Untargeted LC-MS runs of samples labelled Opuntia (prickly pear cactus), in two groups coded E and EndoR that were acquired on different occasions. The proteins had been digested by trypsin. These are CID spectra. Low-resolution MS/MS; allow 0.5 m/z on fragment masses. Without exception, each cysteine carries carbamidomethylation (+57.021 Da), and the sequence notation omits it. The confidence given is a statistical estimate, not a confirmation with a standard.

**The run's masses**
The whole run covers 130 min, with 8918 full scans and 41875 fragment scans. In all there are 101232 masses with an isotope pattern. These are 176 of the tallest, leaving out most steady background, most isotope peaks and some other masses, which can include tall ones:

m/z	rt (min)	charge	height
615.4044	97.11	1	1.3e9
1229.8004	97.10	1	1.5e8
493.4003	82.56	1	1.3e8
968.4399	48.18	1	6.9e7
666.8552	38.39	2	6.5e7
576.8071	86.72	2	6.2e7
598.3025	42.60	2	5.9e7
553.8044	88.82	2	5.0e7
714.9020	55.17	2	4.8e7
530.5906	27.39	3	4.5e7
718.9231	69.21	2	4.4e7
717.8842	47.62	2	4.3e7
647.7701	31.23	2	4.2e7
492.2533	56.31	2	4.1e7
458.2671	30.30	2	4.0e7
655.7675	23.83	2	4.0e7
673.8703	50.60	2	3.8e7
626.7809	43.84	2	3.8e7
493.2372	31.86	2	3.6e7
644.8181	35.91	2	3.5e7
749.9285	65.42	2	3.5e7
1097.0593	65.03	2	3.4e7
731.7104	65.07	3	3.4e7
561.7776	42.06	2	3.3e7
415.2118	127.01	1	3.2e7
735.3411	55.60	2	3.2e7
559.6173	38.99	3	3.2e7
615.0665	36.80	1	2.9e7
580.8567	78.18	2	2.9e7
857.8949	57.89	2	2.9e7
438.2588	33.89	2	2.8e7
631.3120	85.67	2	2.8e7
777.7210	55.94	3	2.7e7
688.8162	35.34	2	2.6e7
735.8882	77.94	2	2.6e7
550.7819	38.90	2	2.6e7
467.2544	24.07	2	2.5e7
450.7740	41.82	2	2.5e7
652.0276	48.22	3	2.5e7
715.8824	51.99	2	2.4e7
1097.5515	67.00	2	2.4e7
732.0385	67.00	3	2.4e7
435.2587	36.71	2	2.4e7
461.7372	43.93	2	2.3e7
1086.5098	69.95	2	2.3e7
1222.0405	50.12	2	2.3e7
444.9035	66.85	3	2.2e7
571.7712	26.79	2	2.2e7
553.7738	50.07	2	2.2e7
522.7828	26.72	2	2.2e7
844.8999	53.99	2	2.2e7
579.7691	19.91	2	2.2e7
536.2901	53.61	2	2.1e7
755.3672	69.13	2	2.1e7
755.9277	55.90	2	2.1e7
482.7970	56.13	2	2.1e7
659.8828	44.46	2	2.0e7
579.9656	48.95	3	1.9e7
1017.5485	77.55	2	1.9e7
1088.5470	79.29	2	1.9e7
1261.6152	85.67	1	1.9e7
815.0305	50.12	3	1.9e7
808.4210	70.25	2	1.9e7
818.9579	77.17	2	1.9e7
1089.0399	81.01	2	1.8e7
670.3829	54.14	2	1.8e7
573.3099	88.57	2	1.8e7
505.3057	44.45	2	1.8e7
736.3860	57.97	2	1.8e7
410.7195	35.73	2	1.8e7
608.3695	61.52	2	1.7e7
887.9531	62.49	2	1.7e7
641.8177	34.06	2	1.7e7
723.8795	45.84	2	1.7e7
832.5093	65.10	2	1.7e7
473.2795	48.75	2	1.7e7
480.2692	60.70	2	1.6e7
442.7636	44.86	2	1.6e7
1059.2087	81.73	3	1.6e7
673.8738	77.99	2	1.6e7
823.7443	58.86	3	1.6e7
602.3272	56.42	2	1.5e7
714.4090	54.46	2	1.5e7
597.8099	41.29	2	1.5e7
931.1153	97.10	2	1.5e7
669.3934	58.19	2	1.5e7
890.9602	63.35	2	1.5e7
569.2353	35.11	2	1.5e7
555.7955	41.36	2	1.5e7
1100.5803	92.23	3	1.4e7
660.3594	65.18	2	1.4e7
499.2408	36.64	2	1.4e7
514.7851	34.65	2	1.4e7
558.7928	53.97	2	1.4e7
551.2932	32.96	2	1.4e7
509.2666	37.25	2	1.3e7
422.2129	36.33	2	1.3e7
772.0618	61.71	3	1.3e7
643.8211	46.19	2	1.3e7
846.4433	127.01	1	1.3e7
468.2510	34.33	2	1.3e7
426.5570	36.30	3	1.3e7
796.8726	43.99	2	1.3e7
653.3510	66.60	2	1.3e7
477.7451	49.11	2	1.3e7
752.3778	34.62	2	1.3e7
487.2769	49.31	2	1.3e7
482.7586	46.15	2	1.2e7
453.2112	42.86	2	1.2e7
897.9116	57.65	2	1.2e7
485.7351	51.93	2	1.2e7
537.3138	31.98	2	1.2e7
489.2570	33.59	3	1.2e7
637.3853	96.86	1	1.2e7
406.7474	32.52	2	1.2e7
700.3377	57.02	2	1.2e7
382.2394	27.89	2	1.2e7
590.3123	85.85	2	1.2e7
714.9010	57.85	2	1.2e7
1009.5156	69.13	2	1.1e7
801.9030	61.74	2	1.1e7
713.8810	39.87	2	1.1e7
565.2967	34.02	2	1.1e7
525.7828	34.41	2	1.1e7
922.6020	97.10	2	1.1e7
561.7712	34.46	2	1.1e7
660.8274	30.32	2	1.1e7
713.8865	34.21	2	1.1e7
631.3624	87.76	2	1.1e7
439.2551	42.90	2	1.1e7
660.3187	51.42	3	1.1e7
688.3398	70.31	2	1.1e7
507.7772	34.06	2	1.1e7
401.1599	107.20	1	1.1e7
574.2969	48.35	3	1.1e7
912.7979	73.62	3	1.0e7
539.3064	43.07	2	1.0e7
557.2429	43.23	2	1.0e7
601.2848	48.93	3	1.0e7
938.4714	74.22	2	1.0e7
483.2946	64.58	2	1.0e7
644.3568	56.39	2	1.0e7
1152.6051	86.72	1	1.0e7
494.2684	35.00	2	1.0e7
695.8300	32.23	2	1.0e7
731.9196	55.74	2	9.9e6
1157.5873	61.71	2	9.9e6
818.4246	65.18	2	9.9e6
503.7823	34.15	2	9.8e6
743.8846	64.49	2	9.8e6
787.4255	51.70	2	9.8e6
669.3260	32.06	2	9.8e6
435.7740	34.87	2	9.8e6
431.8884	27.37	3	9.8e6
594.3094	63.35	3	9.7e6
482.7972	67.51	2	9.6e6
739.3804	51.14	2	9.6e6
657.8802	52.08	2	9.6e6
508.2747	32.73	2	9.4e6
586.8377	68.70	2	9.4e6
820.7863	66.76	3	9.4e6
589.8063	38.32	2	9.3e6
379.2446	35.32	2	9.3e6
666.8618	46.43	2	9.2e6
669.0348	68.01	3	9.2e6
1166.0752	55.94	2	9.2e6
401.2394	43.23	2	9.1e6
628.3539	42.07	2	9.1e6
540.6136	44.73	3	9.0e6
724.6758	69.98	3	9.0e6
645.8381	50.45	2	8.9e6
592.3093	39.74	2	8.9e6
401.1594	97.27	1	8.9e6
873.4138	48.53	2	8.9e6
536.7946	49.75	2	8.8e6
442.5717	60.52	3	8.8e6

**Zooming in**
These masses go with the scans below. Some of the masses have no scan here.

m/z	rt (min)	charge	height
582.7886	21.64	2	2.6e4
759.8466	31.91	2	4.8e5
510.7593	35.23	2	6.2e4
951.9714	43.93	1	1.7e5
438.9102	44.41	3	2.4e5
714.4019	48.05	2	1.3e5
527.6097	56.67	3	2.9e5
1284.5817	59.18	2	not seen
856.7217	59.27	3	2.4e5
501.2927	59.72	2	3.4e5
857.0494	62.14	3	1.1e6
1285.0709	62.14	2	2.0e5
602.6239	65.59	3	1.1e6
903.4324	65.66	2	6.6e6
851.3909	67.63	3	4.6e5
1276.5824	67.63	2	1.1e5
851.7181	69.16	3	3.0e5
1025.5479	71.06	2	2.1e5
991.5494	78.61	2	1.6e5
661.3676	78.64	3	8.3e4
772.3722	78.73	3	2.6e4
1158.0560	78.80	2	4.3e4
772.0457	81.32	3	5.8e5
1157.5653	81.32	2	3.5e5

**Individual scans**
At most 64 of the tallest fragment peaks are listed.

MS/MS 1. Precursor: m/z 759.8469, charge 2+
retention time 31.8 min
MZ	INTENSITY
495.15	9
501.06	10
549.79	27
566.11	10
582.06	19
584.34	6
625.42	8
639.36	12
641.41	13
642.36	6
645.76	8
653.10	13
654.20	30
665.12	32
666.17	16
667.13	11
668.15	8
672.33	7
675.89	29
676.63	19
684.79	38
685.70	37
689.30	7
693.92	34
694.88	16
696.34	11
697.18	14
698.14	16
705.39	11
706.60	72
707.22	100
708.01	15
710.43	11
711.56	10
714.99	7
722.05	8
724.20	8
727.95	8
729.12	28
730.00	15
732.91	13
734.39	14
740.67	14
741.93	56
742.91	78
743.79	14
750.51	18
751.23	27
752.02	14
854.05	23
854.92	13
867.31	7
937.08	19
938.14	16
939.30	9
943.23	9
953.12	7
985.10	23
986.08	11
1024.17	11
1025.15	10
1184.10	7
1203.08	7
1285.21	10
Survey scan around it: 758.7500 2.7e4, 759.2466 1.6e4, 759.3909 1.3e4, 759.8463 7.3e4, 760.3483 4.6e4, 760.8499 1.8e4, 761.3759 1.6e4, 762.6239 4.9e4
Top candidate: SDLHIVSNASCTTN
Assignment confidence: 99%
Close rivals: nothing close
Annotated peaks:
- y4, 495.15
- y5, 582.06
- y6, 653.10
- y8, 854.05
- y9, 953.12
- b5, 566.11
- b6, 665.12
- b9, 937.08
- b10, 1024.17
- b11, 1184.10
- b12, 1285.21
- b13^2+, 693.92
- a7, 724.20
- precursor-H2O^2+, 750.51
- b6 iso1, 666.17
- y8 iso1, 854.92

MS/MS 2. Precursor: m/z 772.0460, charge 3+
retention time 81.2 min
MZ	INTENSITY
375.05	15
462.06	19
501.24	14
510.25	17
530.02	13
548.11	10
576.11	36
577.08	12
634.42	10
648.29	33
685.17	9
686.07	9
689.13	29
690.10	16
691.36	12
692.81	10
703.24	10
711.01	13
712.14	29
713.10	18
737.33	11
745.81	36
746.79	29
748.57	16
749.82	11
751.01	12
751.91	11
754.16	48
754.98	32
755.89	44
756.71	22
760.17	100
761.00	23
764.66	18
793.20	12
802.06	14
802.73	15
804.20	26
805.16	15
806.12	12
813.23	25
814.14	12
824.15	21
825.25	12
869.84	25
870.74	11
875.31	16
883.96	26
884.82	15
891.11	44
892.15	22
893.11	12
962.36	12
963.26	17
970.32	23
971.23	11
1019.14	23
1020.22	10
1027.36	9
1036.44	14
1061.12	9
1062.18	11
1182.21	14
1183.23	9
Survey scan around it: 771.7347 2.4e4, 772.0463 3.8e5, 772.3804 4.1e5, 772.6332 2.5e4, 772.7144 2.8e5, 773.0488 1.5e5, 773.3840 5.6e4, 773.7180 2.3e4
Top candidate: ELFGTYLDQDLQSDLNSSLR
Assignment confidence: 99%
Close rivals: nothing close
Annotated peaks:
- y3, 375.05
- y4, 462.06
- y5, 576.11
- y6, 689.13
- y7, 804.20
- y8, 891.11
- y9, 1019.14
- y13^2+, 745.81
- y15^2+, 883.96
- y17^2+, 963.26
- y18^2+, 1036.44
- b5, 548.11
- b6, 711.01
- b7, 824.15
- b10, 1182.21
- b11^2+, 648.29
- b12^2+, 712.14
- b13^2+, 755.89
- b14^2+, 813.23
- b15^2+, 869.84
- b17^2+, 970.32
- b5-H2O, 530.02
- b12-H2O^2+, 703.24
- y5 iso1, 577.08
- y6 iso1, 690.10
- y7 iso1, 805.16
- b7 iso1, 825.25
- y8 iso1, 892.15
- y9 iso1, 1020.22
- b10 iso1, 1183.23

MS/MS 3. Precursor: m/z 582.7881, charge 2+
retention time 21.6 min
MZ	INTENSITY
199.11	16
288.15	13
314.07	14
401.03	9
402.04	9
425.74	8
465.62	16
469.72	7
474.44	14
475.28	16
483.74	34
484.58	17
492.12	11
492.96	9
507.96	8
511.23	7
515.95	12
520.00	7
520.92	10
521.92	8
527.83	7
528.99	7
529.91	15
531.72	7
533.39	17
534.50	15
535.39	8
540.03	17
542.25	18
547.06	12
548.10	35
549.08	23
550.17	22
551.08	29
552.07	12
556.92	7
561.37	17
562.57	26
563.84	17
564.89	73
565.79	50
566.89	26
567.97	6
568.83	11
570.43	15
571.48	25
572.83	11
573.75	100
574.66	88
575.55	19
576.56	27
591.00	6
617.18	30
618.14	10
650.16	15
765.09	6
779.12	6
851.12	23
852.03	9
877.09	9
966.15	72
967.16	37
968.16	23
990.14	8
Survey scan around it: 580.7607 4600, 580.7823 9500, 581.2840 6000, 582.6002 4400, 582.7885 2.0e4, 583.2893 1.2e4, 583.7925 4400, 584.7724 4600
Top candidate: VVDSM(ox)TNNLR
Assignment confidence: 99%
Close rivals: nothing close
Annotated peaks:
- y2, 288.15
- y4, 515.95
- y5, 617.18
- y7, 851.12
- y8, 966.15
- y8^2+, 483.74
- b2, 199.11
- b3, 314.07
- b4, 401.03
- b5, 548.10
- b8, 877.09
- b9, 990.14
- a5, 520.00
- precursor-H2O^2+, 573.75
- y5 iso1, 618.14
- y7 iso1, 852.03
- y8 iso1, 967.16

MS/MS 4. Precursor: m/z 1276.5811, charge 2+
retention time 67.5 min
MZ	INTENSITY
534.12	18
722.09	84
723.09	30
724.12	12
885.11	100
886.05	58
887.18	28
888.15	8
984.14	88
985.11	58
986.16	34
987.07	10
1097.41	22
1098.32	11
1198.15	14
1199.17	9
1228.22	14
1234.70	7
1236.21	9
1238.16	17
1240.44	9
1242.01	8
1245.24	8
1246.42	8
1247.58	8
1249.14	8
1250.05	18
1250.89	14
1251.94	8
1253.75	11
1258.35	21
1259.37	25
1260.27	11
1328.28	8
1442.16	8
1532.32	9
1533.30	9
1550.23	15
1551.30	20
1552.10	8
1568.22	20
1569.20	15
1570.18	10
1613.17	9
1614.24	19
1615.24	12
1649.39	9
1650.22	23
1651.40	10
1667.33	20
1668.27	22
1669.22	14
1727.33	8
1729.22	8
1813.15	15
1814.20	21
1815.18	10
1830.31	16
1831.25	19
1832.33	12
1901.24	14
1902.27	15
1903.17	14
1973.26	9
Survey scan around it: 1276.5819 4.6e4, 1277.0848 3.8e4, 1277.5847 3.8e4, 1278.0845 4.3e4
Top candidate: FATFIASSNGNDETIVYGMAQCR
Assignment confidence: 99%
Close rivals: nothing close
Annotated peaks:
- y4, 534.12
- y6, 722.09
- y7, 885.11
- y8, 984.14
- y9, 1097.41
- y6 iso1, 723.09
- y7 iso1, 886.05
- y8 iso1, 985.11
- y9 iso1, 1098.32

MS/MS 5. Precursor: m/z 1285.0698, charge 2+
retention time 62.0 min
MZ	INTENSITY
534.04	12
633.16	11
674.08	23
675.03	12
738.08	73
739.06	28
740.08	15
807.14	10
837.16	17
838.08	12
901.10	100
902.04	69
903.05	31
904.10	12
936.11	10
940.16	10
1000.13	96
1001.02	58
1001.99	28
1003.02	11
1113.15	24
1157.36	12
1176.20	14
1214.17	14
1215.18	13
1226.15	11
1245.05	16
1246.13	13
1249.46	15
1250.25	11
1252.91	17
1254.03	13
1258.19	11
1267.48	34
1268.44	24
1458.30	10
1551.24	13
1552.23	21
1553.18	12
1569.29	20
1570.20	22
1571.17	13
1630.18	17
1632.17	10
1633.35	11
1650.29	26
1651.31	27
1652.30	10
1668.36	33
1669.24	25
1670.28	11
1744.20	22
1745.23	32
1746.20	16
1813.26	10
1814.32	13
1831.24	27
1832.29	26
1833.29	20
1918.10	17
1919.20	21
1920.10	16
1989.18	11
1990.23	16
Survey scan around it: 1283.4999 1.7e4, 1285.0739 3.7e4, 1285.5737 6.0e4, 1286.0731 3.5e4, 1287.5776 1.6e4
Top candidate: FATFIASSN(deam)GNDETIVYGM(ox)AQCR
Assignment confidence: 90%
Close rivals: nothing close
Annotated peaks:
- y4, 534.04
- y7, 901.10
- y8, 1000.13
- y9, 1113.15
- y10, 1214.17
- y12, 1458.30
- b9, 940.16
- b12, 1226.15
- b15, 1569.29
- b16, 1668.36
- b6-H2O, 633.16
- b8-H2O, 807.14
- y6 or b7, 738.08
- y7 iso1, 902.04
- y8 iso1, 1001.02
- y10 iso1, 1215.18
- b15 iso1, 1570.20
- b16 iso1, 1669.24

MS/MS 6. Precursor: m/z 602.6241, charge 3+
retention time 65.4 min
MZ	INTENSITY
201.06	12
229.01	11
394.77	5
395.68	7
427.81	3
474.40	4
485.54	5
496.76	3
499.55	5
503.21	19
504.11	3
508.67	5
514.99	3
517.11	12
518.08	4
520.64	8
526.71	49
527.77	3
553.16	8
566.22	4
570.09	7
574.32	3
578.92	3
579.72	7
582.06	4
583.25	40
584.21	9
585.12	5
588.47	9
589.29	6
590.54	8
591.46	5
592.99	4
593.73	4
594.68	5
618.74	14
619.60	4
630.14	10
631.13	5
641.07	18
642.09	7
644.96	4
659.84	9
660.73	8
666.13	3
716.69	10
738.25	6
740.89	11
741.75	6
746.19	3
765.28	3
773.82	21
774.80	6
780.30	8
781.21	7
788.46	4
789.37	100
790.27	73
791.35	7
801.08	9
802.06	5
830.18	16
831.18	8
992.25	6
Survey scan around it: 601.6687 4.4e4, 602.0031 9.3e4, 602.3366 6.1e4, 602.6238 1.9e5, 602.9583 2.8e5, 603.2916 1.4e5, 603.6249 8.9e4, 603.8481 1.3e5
Top candidate: DLPPFACSQCLDAAIK
Assignment confidence: 99%
Close rivals: nothing close
Annotated peaks:
- y5, 517.11
- y6, 630.14
- y9^2+, 503.21
- y10^2+, 583.25
- y11^2+, 618.74
- y13^2+, 740.89
- y14^2+, 789.37
- b2, 229.01
- b5, 570.09
- b6, 641.07
- b7, 801.08
- b9^2+, 508.67
- b10^2+, 588.47
- b13^2+, 738.25
- b14^2+, 773.82
- b15^2+, 830.18
- a2, 201.06
- y5 iso1, 518.08
- y6 iso1, 631.13
- b6 iso1, 642.09
- b7 iso1, 802.06

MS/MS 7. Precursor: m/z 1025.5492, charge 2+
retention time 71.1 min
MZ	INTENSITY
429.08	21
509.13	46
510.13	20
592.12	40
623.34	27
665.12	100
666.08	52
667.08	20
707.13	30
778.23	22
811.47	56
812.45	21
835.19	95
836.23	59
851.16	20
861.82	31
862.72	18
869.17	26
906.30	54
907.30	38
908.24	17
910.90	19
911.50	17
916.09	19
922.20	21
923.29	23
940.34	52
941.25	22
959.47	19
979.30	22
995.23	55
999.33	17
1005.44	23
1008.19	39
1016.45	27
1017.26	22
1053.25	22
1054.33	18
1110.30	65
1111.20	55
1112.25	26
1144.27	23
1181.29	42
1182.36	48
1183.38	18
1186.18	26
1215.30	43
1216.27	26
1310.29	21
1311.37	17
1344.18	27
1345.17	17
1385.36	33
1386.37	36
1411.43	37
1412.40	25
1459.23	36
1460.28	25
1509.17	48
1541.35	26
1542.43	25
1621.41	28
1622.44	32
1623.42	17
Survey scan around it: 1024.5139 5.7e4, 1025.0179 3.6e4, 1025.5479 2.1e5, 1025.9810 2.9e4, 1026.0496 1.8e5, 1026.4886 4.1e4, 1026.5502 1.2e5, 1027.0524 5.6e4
Top candidate: VIDTPITEAGFAGIGVGAAYK
Assignment confidence: 99%
Close rivals: nothing close
Annotated peaks:
- y5, 509.13
- y7, 665.12
- y8, 778.23
- y9, 835.19
- y10, 906.30
- y11, 1053.25
- y12, 1110.30
- y13, 1181.29
- y14, 1310.29
- y15, 1411.43
- y17, 1621.41
- y17^2+, 811.47
- y18^2+, 861.82
- b4, 429.08
- b8, 869.17
- b9, 940.34
- b11, 1144.27
- b12, 1215.30
- b14, 1385.36
- b16, 1541.35
- b8-H2O, 851.16
- b9-H2O, 922.20
- b10-H2O, 979.30
- precursor-H2O^2+, 1016.45
- y5 iso1, 510.13
- y7 iso1, 666.08
- y9 iso1, 836.23
- y10 iso1, 907.30
- b9 iso1, 941.25
- y11 iso1, 1054.33
- y12 iso1, 1111.20
- b12 iso1, 1216.27
- y14 iso1, 1311.37
- b14 iso1, 1386.37
- y15 iso1, 1412.40
- b16 iso1, 1542.43
- y17 iso1, 1622.44

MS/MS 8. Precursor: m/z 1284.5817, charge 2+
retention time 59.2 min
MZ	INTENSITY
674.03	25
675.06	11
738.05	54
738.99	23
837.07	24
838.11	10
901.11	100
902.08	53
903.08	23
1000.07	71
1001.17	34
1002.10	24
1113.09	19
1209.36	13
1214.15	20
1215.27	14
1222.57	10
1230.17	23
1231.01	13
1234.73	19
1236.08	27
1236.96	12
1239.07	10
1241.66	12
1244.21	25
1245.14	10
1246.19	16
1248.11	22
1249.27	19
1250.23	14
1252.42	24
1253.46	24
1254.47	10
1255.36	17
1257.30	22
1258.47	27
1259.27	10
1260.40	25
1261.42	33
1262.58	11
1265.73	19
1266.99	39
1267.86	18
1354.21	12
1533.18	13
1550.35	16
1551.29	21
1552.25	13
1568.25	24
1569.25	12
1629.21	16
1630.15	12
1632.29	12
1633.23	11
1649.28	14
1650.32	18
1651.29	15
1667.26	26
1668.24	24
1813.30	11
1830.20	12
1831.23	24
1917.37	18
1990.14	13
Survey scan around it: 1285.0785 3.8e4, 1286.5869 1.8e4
Relative to scan 5, the neutral mass is about 0.98 Da lighter. Recurring here: scan 5's y7, y8, y9 and y10.
Top candidate: FATFIASSNGNDETIVYGM(ox)AQCR
Assignment confidence: 90%
Close rivals: nothing close
Annotated peaks:
- y6, 738.05
- y7, 901.11
- y8, 1000.07
- y9, 1113.09
- y10, 1214.15
- y17, 1917.37
- b13, 1354.21
- b15-H2O, 1550.35
- y6 iso1, 738.99
- y7 iso1, 902.08
- y8 iso1, 1001.17
- y10 iso1, 1215.27

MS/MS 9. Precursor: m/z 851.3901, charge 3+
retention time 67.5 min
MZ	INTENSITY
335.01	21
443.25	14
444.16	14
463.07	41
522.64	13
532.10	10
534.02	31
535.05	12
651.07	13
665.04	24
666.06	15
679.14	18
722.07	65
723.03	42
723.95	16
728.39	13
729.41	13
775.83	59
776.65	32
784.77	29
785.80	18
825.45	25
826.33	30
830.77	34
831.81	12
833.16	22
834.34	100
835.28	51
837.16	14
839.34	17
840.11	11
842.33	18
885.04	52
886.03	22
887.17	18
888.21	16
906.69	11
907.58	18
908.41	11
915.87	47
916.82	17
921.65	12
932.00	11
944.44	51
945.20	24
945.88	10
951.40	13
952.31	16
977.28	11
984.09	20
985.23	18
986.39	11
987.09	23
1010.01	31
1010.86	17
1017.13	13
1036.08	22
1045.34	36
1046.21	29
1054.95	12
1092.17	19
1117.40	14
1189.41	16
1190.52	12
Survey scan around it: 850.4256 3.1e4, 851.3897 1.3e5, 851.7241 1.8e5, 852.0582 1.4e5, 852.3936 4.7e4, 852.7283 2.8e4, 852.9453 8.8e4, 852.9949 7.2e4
Same neutral mass as scan 4, at another charge and at about the same time. Shared peaks include that scan's y4, y6, y7 and y8.
Top candidate: FATFIASSNGNDETIVYGMAQCR
Assignment confidence: 99%
Close rivals: nothing close
Annotated peaks:
- y2, 335.01
- y3, 463.07
- y4, 534.02
- y5, 665.04
- y6, 722.07
- y7, 885.04
- y8, 984.09
- y17^2+, 951.40
- y18^2+, 987.09
- b6, 651.07
- b14^2+, 728.39
- b15^2+, 784.77
- b16^2+, 834.34
- b17^2+, 915.87
- b18^2+, 944.44
- b19^2+, 1010.01
- b20^2+, 1045.34
- b22^2+, 1189.41
- b15-H2O^2+, 775.83
- y4 iso1, 535.05
- y7 iso1, 886.03

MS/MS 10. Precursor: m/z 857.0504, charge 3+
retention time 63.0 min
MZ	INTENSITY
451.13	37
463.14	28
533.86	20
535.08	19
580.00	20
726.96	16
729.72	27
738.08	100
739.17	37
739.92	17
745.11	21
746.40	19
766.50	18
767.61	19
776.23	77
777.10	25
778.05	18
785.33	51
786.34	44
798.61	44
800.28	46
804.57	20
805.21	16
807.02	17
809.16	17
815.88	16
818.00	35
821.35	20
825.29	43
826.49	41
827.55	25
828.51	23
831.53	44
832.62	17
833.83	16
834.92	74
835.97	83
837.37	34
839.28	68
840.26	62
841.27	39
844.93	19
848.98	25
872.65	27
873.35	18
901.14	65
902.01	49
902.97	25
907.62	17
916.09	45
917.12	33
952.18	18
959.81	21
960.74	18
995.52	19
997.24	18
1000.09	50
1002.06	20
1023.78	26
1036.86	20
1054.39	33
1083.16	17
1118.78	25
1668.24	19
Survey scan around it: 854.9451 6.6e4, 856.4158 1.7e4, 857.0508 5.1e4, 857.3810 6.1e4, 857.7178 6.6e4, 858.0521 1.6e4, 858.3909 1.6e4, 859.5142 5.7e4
Top candidate: FATFIASSN(deam)GNDETIVYGM(ox)AQCR
Assignment confidence: 45%
Close rivals: FATFIASSNGN(deam)DETIVYGM(ox)AQCR [30%]; other [25%]
Too few site-determining ions to place the modification firmly.
Annotated peaks, assuming the first:
- y3, 463.14
- y4, 533.86
- y6, 738.08
- y7, 901.14
- y7^2+, 451.13
- y8, 1000.09
- y12^2+, 729.72
- y15^2+, 872.65
- y17^2+, 959.81
- y18^2+, 995.52
- b5, 580.00
- b8, 825.29
- b10, 997.24
- b15^2+, 785.33
- b16^2+, 834.92
- b20^2+, 1054.39
- b15-H2O^2+, 776.23
- y16^2+ or b17^2+, 916.09
- y6 iso1, 739.17

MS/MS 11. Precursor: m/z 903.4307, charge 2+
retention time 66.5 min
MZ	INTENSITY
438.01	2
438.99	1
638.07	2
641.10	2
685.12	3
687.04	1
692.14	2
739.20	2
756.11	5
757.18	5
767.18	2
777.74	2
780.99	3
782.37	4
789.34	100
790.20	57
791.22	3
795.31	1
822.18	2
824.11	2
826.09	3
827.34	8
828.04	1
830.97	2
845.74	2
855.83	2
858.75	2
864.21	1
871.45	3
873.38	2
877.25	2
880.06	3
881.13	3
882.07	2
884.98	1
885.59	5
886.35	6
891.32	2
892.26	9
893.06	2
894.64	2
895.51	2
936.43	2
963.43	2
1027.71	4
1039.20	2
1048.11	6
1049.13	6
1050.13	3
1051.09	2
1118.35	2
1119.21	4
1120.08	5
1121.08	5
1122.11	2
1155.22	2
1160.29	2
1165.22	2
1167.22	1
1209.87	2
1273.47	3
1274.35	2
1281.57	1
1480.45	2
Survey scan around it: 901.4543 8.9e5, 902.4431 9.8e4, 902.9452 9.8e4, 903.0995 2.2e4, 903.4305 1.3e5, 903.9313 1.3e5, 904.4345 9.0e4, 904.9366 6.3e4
Top candidate: DLPPFACSQCLDAAIK
Assignment confidence: 75%
Close rivals: other [25%]
Annotated peaks:
- y14^2+, 789.34

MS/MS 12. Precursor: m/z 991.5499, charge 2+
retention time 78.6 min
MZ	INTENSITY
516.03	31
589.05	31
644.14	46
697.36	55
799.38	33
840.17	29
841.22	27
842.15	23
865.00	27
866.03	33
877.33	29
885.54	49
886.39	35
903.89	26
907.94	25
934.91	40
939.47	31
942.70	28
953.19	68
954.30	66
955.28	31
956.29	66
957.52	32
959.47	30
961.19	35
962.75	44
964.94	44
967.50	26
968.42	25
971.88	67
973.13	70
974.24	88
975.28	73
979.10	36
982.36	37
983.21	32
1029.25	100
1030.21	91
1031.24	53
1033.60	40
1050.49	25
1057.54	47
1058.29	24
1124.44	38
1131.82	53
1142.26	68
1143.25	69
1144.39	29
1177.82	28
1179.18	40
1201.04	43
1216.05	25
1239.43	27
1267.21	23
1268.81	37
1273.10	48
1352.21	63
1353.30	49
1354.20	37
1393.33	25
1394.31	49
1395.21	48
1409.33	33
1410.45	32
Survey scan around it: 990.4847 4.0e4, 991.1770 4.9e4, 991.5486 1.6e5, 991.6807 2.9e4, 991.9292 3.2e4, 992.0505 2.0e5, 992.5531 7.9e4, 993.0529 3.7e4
Top candidate: VIGDTSGPILGTNLGALLDR
Assignment confidence: 90%
Close rivals: nothing close
Annotated peaks:
- y4, 516.03
- y6, 644.14
- y10, 1029.25
- y11, 1142.26
- y14, 1409.33
- y16^2+, 799.38
- b9, 840.17
- b10, 953.19
- precursor-H2O^2+, 982.36
- y14 iso1, 1410.45

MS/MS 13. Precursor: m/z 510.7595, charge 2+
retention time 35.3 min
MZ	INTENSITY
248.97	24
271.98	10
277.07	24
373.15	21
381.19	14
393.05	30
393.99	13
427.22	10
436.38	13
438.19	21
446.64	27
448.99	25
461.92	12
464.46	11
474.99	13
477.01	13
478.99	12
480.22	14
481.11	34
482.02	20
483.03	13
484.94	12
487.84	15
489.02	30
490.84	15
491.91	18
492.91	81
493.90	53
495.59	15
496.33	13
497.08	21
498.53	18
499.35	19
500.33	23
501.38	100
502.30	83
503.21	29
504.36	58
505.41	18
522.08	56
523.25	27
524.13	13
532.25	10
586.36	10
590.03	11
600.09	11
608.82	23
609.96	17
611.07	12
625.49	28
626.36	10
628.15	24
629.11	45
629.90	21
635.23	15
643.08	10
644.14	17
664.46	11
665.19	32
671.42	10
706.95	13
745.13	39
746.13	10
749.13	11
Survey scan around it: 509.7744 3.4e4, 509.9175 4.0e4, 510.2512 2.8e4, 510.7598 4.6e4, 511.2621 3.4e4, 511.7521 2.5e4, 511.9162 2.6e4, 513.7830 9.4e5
Top candidate: EAANIEAFR
Assignment confidence: 95%
Close rivals: nothing close
Annotated peaks:
- y3, 393.05
- y4, 522.08
- y5, 635.23
- y6, 749.13
- b3, 271.98
- b6, 628.15
- b5-H2O, 481.11
- precursor-H2O^2+, 501.38

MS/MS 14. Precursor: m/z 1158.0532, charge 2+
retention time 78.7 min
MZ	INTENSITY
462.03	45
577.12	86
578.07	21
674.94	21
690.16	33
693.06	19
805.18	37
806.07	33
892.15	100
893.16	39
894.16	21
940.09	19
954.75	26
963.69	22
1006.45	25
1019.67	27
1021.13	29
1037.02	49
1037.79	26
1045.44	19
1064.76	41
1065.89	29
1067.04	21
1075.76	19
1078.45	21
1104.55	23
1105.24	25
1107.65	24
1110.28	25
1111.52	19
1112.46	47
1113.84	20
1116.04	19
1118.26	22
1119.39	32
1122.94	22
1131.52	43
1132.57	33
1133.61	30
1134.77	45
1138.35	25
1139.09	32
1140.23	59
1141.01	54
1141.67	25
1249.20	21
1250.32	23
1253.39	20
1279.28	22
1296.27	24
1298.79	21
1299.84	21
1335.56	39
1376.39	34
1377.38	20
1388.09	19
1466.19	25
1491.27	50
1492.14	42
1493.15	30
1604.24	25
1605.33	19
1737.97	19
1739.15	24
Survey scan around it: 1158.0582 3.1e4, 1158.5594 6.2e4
Top candidate: ELFGTYLDQDLQSDLN(deam)SSLR
Assignment confidence: 95%
Close rivals: nothing close
Annotated peaks:
- y4, 462.03
- y5, 577.12
- y6, 690.16
- y7, 805.18
- y8, 892.15
- y12, 1376.39
- y13, 1491.27
- y18^2+, 1037.02
- b6-H2O, 693.06
- y5 iso1, 578.07
- y8 iso1, 893.16
- y12 iso1, 1377.38
- y13 iso1, 1492.14

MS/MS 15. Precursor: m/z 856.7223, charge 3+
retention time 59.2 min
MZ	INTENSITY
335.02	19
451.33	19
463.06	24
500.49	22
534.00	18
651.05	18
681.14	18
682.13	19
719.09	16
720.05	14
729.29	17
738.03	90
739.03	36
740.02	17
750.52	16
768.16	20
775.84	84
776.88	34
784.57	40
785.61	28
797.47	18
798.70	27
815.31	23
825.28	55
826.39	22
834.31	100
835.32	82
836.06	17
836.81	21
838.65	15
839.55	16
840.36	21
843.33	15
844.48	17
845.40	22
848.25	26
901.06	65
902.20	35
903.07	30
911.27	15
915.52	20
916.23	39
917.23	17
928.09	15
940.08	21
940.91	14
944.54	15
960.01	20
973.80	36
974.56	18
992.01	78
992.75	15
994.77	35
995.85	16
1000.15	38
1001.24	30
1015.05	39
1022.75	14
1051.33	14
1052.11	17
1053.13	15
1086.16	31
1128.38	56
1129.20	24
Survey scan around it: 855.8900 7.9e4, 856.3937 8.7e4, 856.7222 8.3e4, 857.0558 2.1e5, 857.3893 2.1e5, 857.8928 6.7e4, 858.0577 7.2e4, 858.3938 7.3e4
Same neutral mass as scan 8, in a different charge state and at about the same time. Recurring here: that scan's y6, y7 and y8.
Top candidate: FATFIASSNGNDETIVYGM(ox)AQCR
Assignment confidence: 99%
Close rivals: nothing close
Annotated peaks:
- y2, 335.02
- y3, 463.06
- y4, 534.00
- y5, 681.14
- y6, 738.03
- y7, 901.06
- y8, 1000.15
- y8^2+, 500.49
- y14^2+, 815.31
- y18^2+, 994.77
- y19^2+, 1051.33
- b6, 651.05
- b15^2+, 784.57
- b16^2+, 834.31
- b18^2+, 944.54
- b15-H2O^2+, 775.84
- b8 or b16-H2O^2+, 825.28
- y16^2+ or b17^2+, 915.52
- y6 iso1, 739.03
- y7 iso1, 902.20
- y8 iso1, 1001.24

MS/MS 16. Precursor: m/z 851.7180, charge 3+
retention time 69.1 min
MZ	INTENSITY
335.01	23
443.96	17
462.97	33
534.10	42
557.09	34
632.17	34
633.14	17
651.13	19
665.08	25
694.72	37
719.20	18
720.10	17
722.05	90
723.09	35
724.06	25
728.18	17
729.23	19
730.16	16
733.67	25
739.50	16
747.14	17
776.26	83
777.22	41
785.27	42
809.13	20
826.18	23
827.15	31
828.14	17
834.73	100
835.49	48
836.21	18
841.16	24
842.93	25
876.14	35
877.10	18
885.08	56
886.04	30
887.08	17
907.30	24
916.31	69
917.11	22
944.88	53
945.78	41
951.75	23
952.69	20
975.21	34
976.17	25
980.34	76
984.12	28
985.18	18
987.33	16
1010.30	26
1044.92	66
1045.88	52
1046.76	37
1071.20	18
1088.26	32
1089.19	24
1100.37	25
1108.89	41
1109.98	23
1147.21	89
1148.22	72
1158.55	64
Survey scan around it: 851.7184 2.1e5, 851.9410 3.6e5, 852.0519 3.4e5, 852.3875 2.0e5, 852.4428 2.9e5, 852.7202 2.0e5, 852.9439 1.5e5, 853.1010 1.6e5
Against scan 9, the neutral mass is about 0.98 Da heavier. Shared peaks include that scan's y3, y4, y5, y6, y7, y8, y17^2+ and y18^2+.
Top candidate: FATFIASSN(deam)GNDETIVYGMAQCR
Assignment confidence: 70%
Close rivals: FATFIASSNGN(deam)DETIVYGMAQCR [15%]; other [15%]
Too few site-determining ions to place the modification firmly.
Annotated peaks, assuming the first:
- y2, 335.01
- y3, 462.97
- y4, 534.10
- y5, 665.08
- y6, 722.05
- y7, 885.08
- y8, 984.12
- y17^2+, 951.75
- y18^2+, 987.33
- b6, 651.13
- b15^2+, 785.27
- b16^2+, 834.73
- b17^2+, 916.31
- b18^2+, 944.88
- b19^2+, 1010.30
- b15-H2O^2+, 776.26
- b17-H2O^2+, 907.30
- y6 iso1, 723.09
- y7 iso1, 886.04
- y8 iso1, 985.18

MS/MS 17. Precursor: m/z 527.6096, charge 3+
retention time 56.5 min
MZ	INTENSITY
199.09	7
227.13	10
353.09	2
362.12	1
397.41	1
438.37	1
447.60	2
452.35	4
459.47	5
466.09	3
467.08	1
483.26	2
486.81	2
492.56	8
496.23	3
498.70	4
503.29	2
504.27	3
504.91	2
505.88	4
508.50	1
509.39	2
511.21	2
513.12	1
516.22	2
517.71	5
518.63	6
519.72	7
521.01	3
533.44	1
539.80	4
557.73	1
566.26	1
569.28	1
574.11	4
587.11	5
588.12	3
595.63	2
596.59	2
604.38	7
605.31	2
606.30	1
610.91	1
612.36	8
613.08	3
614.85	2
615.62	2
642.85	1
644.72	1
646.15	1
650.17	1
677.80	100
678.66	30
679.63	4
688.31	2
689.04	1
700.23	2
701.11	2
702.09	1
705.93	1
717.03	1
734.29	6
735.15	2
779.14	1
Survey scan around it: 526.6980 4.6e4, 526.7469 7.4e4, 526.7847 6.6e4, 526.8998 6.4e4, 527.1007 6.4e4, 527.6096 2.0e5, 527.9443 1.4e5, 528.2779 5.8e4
Top candidate: LLFEALTYSHVCK
Assignment confidence: 99%
Close rivals: nothing close
Annotated peaks:
- y8^2+, 504.27
- y9^2+, 539.80
- y10^2+, 604.38
- y11^2+, 677.80
- y12^2+, 734.29
- b2, 227.13
- y5-H2O, 612.36
- a2, 199.09

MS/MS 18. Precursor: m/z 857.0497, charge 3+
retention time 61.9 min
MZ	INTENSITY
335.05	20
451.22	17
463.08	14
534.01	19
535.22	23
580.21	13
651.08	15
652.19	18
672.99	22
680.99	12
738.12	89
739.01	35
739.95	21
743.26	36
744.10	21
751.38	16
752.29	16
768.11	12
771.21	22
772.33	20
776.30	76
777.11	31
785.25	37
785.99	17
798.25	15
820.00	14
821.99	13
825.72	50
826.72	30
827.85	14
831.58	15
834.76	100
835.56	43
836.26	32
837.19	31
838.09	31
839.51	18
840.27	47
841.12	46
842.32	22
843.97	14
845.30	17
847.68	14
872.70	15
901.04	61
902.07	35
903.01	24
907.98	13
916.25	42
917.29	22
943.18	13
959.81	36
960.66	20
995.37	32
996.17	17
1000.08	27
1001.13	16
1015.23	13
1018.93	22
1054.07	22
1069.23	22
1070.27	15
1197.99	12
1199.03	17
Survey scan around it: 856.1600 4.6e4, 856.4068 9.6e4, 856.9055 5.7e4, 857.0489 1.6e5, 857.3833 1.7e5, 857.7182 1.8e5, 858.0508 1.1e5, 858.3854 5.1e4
The same neutral mass as scan 5, in a different charge state and at about the same time. Shared peaks include that scan's y4, y7 and y8.
Top candidate: FATFIASSN(deam)GNDETIVYGM(ox)AQCR
Assignment confidence: 65%
Close rivals: FATFIASSNGN(deam)DETIVYGM(ox)AQCR [20%]; other [15%]
Too few site-determining ions to place the modification firmly.
Annotated peaks, assuming the first:
- y2, 335.05
- y3, 463.08
- y4, 534.01
- y5, 680.99
- y7, 901.04
- y7^2+, 451.22
- y8, 1000.08
- y15^2+, 872.70
- y17^2+, 959.81
- y18^2+, 995.37
- b5, 580.21
- b6, 651.08
- b15^2+, 785.25
- b16^2+, 834.76
- b20^2+, 1054.07
- b22^2+, 1197.99
- b15-H2O^2+, 776.30
- b16-H2O^2+, 825.72
- y6 or b7, 738.12
- y16^2+ or b17^2+, 916.25
- y7 iso1, 902.07
- y8 iso1, 1001.13

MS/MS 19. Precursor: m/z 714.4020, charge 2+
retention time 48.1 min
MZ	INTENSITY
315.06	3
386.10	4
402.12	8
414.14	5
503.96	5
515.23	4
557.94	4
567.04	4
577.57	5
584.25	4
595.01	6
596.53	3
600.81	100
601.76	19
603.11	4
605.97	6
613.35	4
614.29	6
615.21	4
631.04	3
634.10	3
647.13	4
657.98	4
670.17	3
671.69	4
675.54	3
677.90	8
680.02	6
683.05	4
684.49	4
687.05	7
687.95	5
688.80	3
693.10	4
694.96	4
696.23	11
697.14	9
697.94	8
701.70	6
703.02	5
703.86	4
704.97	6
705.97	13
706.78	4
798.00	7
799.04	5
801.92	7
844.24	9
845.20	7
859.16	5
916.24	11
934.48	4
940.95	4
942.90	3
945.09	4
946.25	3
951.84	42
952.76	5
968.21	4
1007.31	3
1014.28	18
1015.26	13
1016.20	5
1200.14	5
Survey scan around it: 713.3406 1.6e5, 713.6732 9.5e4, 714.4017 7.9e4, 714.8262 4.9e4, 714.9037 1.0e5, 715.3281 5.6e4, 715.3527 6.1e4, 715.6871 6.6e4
Top candidate: ISNVGLQNSLNIR
Assignment confidence: 60%
Close rivals: other [40%]
Annotated peaks:
- y3, 402.12
- y4, 515.23
- y7, 844.24
- y9, 1014.28
- b3, 315.06
- b4, 414.14
- a4, 386.10
- y9 iso1, 1015.26

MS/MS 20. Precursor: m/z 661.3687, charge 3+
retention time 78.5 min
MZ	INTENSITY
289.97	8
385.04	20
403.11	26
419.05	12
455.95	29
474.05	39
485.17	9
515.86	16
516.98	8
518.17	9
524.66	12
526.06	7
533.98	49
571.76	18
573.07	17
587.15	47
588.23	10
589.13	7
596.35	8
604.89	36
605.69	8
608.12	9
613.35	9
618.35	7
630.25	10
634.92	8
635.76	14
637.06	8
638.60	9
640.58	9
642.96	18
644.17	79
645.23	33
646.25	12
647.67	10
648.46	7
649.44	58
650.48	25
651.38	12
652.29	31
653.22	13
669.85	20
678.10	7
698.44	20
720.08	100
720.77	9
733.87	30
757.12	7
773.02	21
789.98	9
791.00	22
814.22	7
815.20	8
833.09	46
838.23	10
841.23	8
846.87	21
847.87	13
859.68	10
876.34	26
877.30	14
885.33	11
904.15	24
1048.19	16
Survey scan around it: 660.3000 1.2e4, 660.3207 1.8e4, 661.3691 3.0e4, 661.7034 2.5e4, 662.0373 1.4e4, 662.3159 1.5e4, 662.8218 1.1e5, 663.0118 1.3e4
Top candidate: VIGDTSGPILGTNLGALLDR
Assignment confidence: 99%
Close rivals: nothing close
Annotated peaks:
- y2, 289.97
- y3, 403.11
- y5, 587.15
- y6, 644.17
- y11^2+, 571.76
- y18^2+, 885.33
- b4, 385.04
- b6, 573.07
- b7, 630.25
- b13^2+, 613.35
- b14^2+, 669.85
- b15^2+, 698.44
- b16^2+, 733.87
- b18^2+, 846.87
- y5 iso1, 588.23
- y6 iso1, 645.23

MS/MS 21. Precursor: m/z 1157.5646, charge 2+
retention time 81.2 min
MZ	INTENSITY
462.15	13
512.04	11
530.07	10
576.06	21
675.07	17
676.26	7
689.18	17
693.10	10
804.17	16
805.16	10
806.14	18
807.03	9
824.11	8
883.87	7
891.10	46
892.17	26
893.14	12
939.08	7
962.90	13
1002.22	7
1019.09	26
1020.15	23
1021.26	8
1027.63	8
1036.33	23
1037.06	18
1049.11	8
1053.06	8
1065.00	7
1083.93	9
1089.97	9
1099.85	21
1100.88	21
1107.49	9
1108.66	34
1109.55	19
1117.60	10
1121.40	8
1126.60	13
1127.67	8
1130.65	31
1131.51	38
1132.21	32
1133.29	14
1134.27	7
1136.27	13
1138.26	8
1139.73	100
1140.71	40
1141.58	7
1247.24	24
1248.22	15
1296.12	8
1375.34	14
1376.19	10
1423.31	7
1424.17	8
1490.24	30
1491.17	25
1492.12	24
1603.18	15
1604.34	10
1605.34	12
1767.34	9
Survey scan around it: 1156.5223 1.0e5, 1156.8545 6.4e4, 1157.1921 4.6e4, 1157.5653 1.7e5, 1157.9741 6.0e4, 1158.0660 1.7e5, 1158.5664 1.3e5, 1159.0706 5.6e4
Same neutral mass as scan 2, in a different charge state and at about the same time. Shared peaks include that scan's y5, y6, y7, y8, y9, y15^2+, y17^2+ and y18^2+.
Top candidate: ELFGTYLDQDLQSDLNSSLR
Assignment confidence: 99%
Close rivals: nothing close
Annotated peaks:
- y4, 462.15
- y5, 576.06
- y6, 689.18
- y7, 804.17
- y8, 891.10
- y9, 1019.09
- y10, 1132.21
- y11, 1247.24
- y12, 1375.34
- y13, 1490.24
- y15^2+, 883.87
- y17^2+, 962.90
- y18^2+, 1036.33
- b7, 824.11
- b8, 939.08
- b12, 1423.31
- y9-NH3, 1002.22
- b5-H2O, 530.07
- b6-H2O, 693.10
- b7-H2O, 806.14
- b9-H2O, 1049.11
- y7 iso1, 805.16
- b7-H2O iso1, 807.03
- y8 iso1, 892.17
- y10 iso1, 1133.29
- y11 iso1, 1248.22
- y12 iso1, 1376.19
- y13 iso1, 1491.17

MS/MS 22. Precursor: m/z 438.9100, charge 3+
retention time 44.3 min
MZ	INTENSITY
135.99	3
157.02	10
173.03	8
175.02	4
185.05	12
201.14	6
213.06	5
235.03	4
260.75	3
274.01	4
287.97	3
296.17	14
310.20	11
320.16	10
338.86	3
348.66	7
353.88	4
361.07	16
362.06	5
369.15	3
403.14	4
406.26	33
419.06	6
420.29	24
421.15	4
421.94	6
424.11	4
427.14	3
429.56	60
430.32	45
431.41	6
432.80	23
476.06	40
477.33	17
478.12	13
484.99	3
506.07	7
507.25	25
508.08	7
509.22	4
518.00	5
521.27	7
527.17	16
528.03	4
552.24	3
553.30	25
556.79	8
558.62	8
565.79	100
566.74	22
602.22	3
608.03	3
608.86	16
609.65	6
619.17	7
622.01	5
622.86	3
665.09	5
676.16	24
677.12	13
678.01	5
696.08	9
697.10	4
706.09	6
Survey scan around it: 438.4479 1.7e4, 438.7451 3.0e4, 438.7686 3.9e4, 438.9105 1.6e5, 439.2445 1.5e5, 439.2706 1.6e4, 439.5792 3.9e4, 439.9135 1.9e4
Top candidate: ALLHLAGYDSVR
Assignment confidence: 99%
Close rivals: nothing close
Annotated peaks:
- y1, 175.02
- y2, 274.01
- y3, 361.07
- y4, 476.06
- y5^2+, 320.16
- y6, 696.08
- y6^2+, 348.66
- y10^2+, 565.79
- b2, 185.05
- b6, 619.17
- b6^2+, 310.20
- b7, 676.16
- b8^2+, 420.29
- a2 or y1-H2O, 157.02
- precursor-H2O^3+, 432.80
- Imm-Y, 135.99
- y3 iso1, 362.06
- b7 iso1, 677.12
- y6 iso1, 697.10

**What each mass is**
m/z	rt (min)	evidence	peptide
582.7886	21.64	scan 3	VVDSM(ox)TNNLR
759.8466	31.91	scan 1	SDLHIVSNASCTTN
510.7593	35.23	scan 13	EAANIEAFR
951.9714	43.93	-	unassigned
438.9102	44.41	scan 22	ALLHLAGYDSVR
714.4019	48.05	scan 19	ISNVGLQNSLNIR (uncertain)
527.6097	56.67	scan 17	LLFEALTYSHVCK
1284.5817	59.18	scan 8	FATFIASSNGNDETIVYGM(ox)AQCR
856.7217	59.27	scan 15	FATFIASSNGNDETIVYGM(ox)AQCR
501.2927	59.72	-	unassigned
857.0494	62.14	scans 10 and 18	FATFIASSN(deam)GNDETIVYGM(ox)AQCR (site uncertain)
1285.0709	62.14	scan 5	FATFIASSN(deam)GNDETIVYGM(ox)AQCR
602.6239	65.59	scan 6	DLPPFACSQCLDAAIK
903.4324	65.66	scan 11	DLPPFACSQCLDAAIK (uncertain)
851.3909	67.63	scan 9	FATFIASSNGNDETIVYGMAQCR
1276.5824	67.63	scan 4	FATFIASSNGNDETIVYGMAQCR
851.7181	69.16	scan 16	FATFIASSN(deam)GNDETIVYGMAQCR (site uncertain)
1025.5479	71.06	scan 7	VIDTPITEAGFAGIGVGAAYK
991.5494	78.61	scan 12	VIGDTSGPILGTNLGALLDR
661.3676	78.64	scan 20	VIGDTSGPILGTNLGALLDR
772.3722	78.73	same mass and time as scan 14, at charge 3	ELFGTYLDQDLQSDLN(deam)SSLR
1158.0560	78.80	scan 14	ELFGTYLDQDLQSDLN(deam)SSLR
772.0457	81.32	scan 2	ELFGTYLDQDLQSDLNSSLR
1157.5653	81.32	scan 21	ELFGTYLDQDLQSDLNSSLR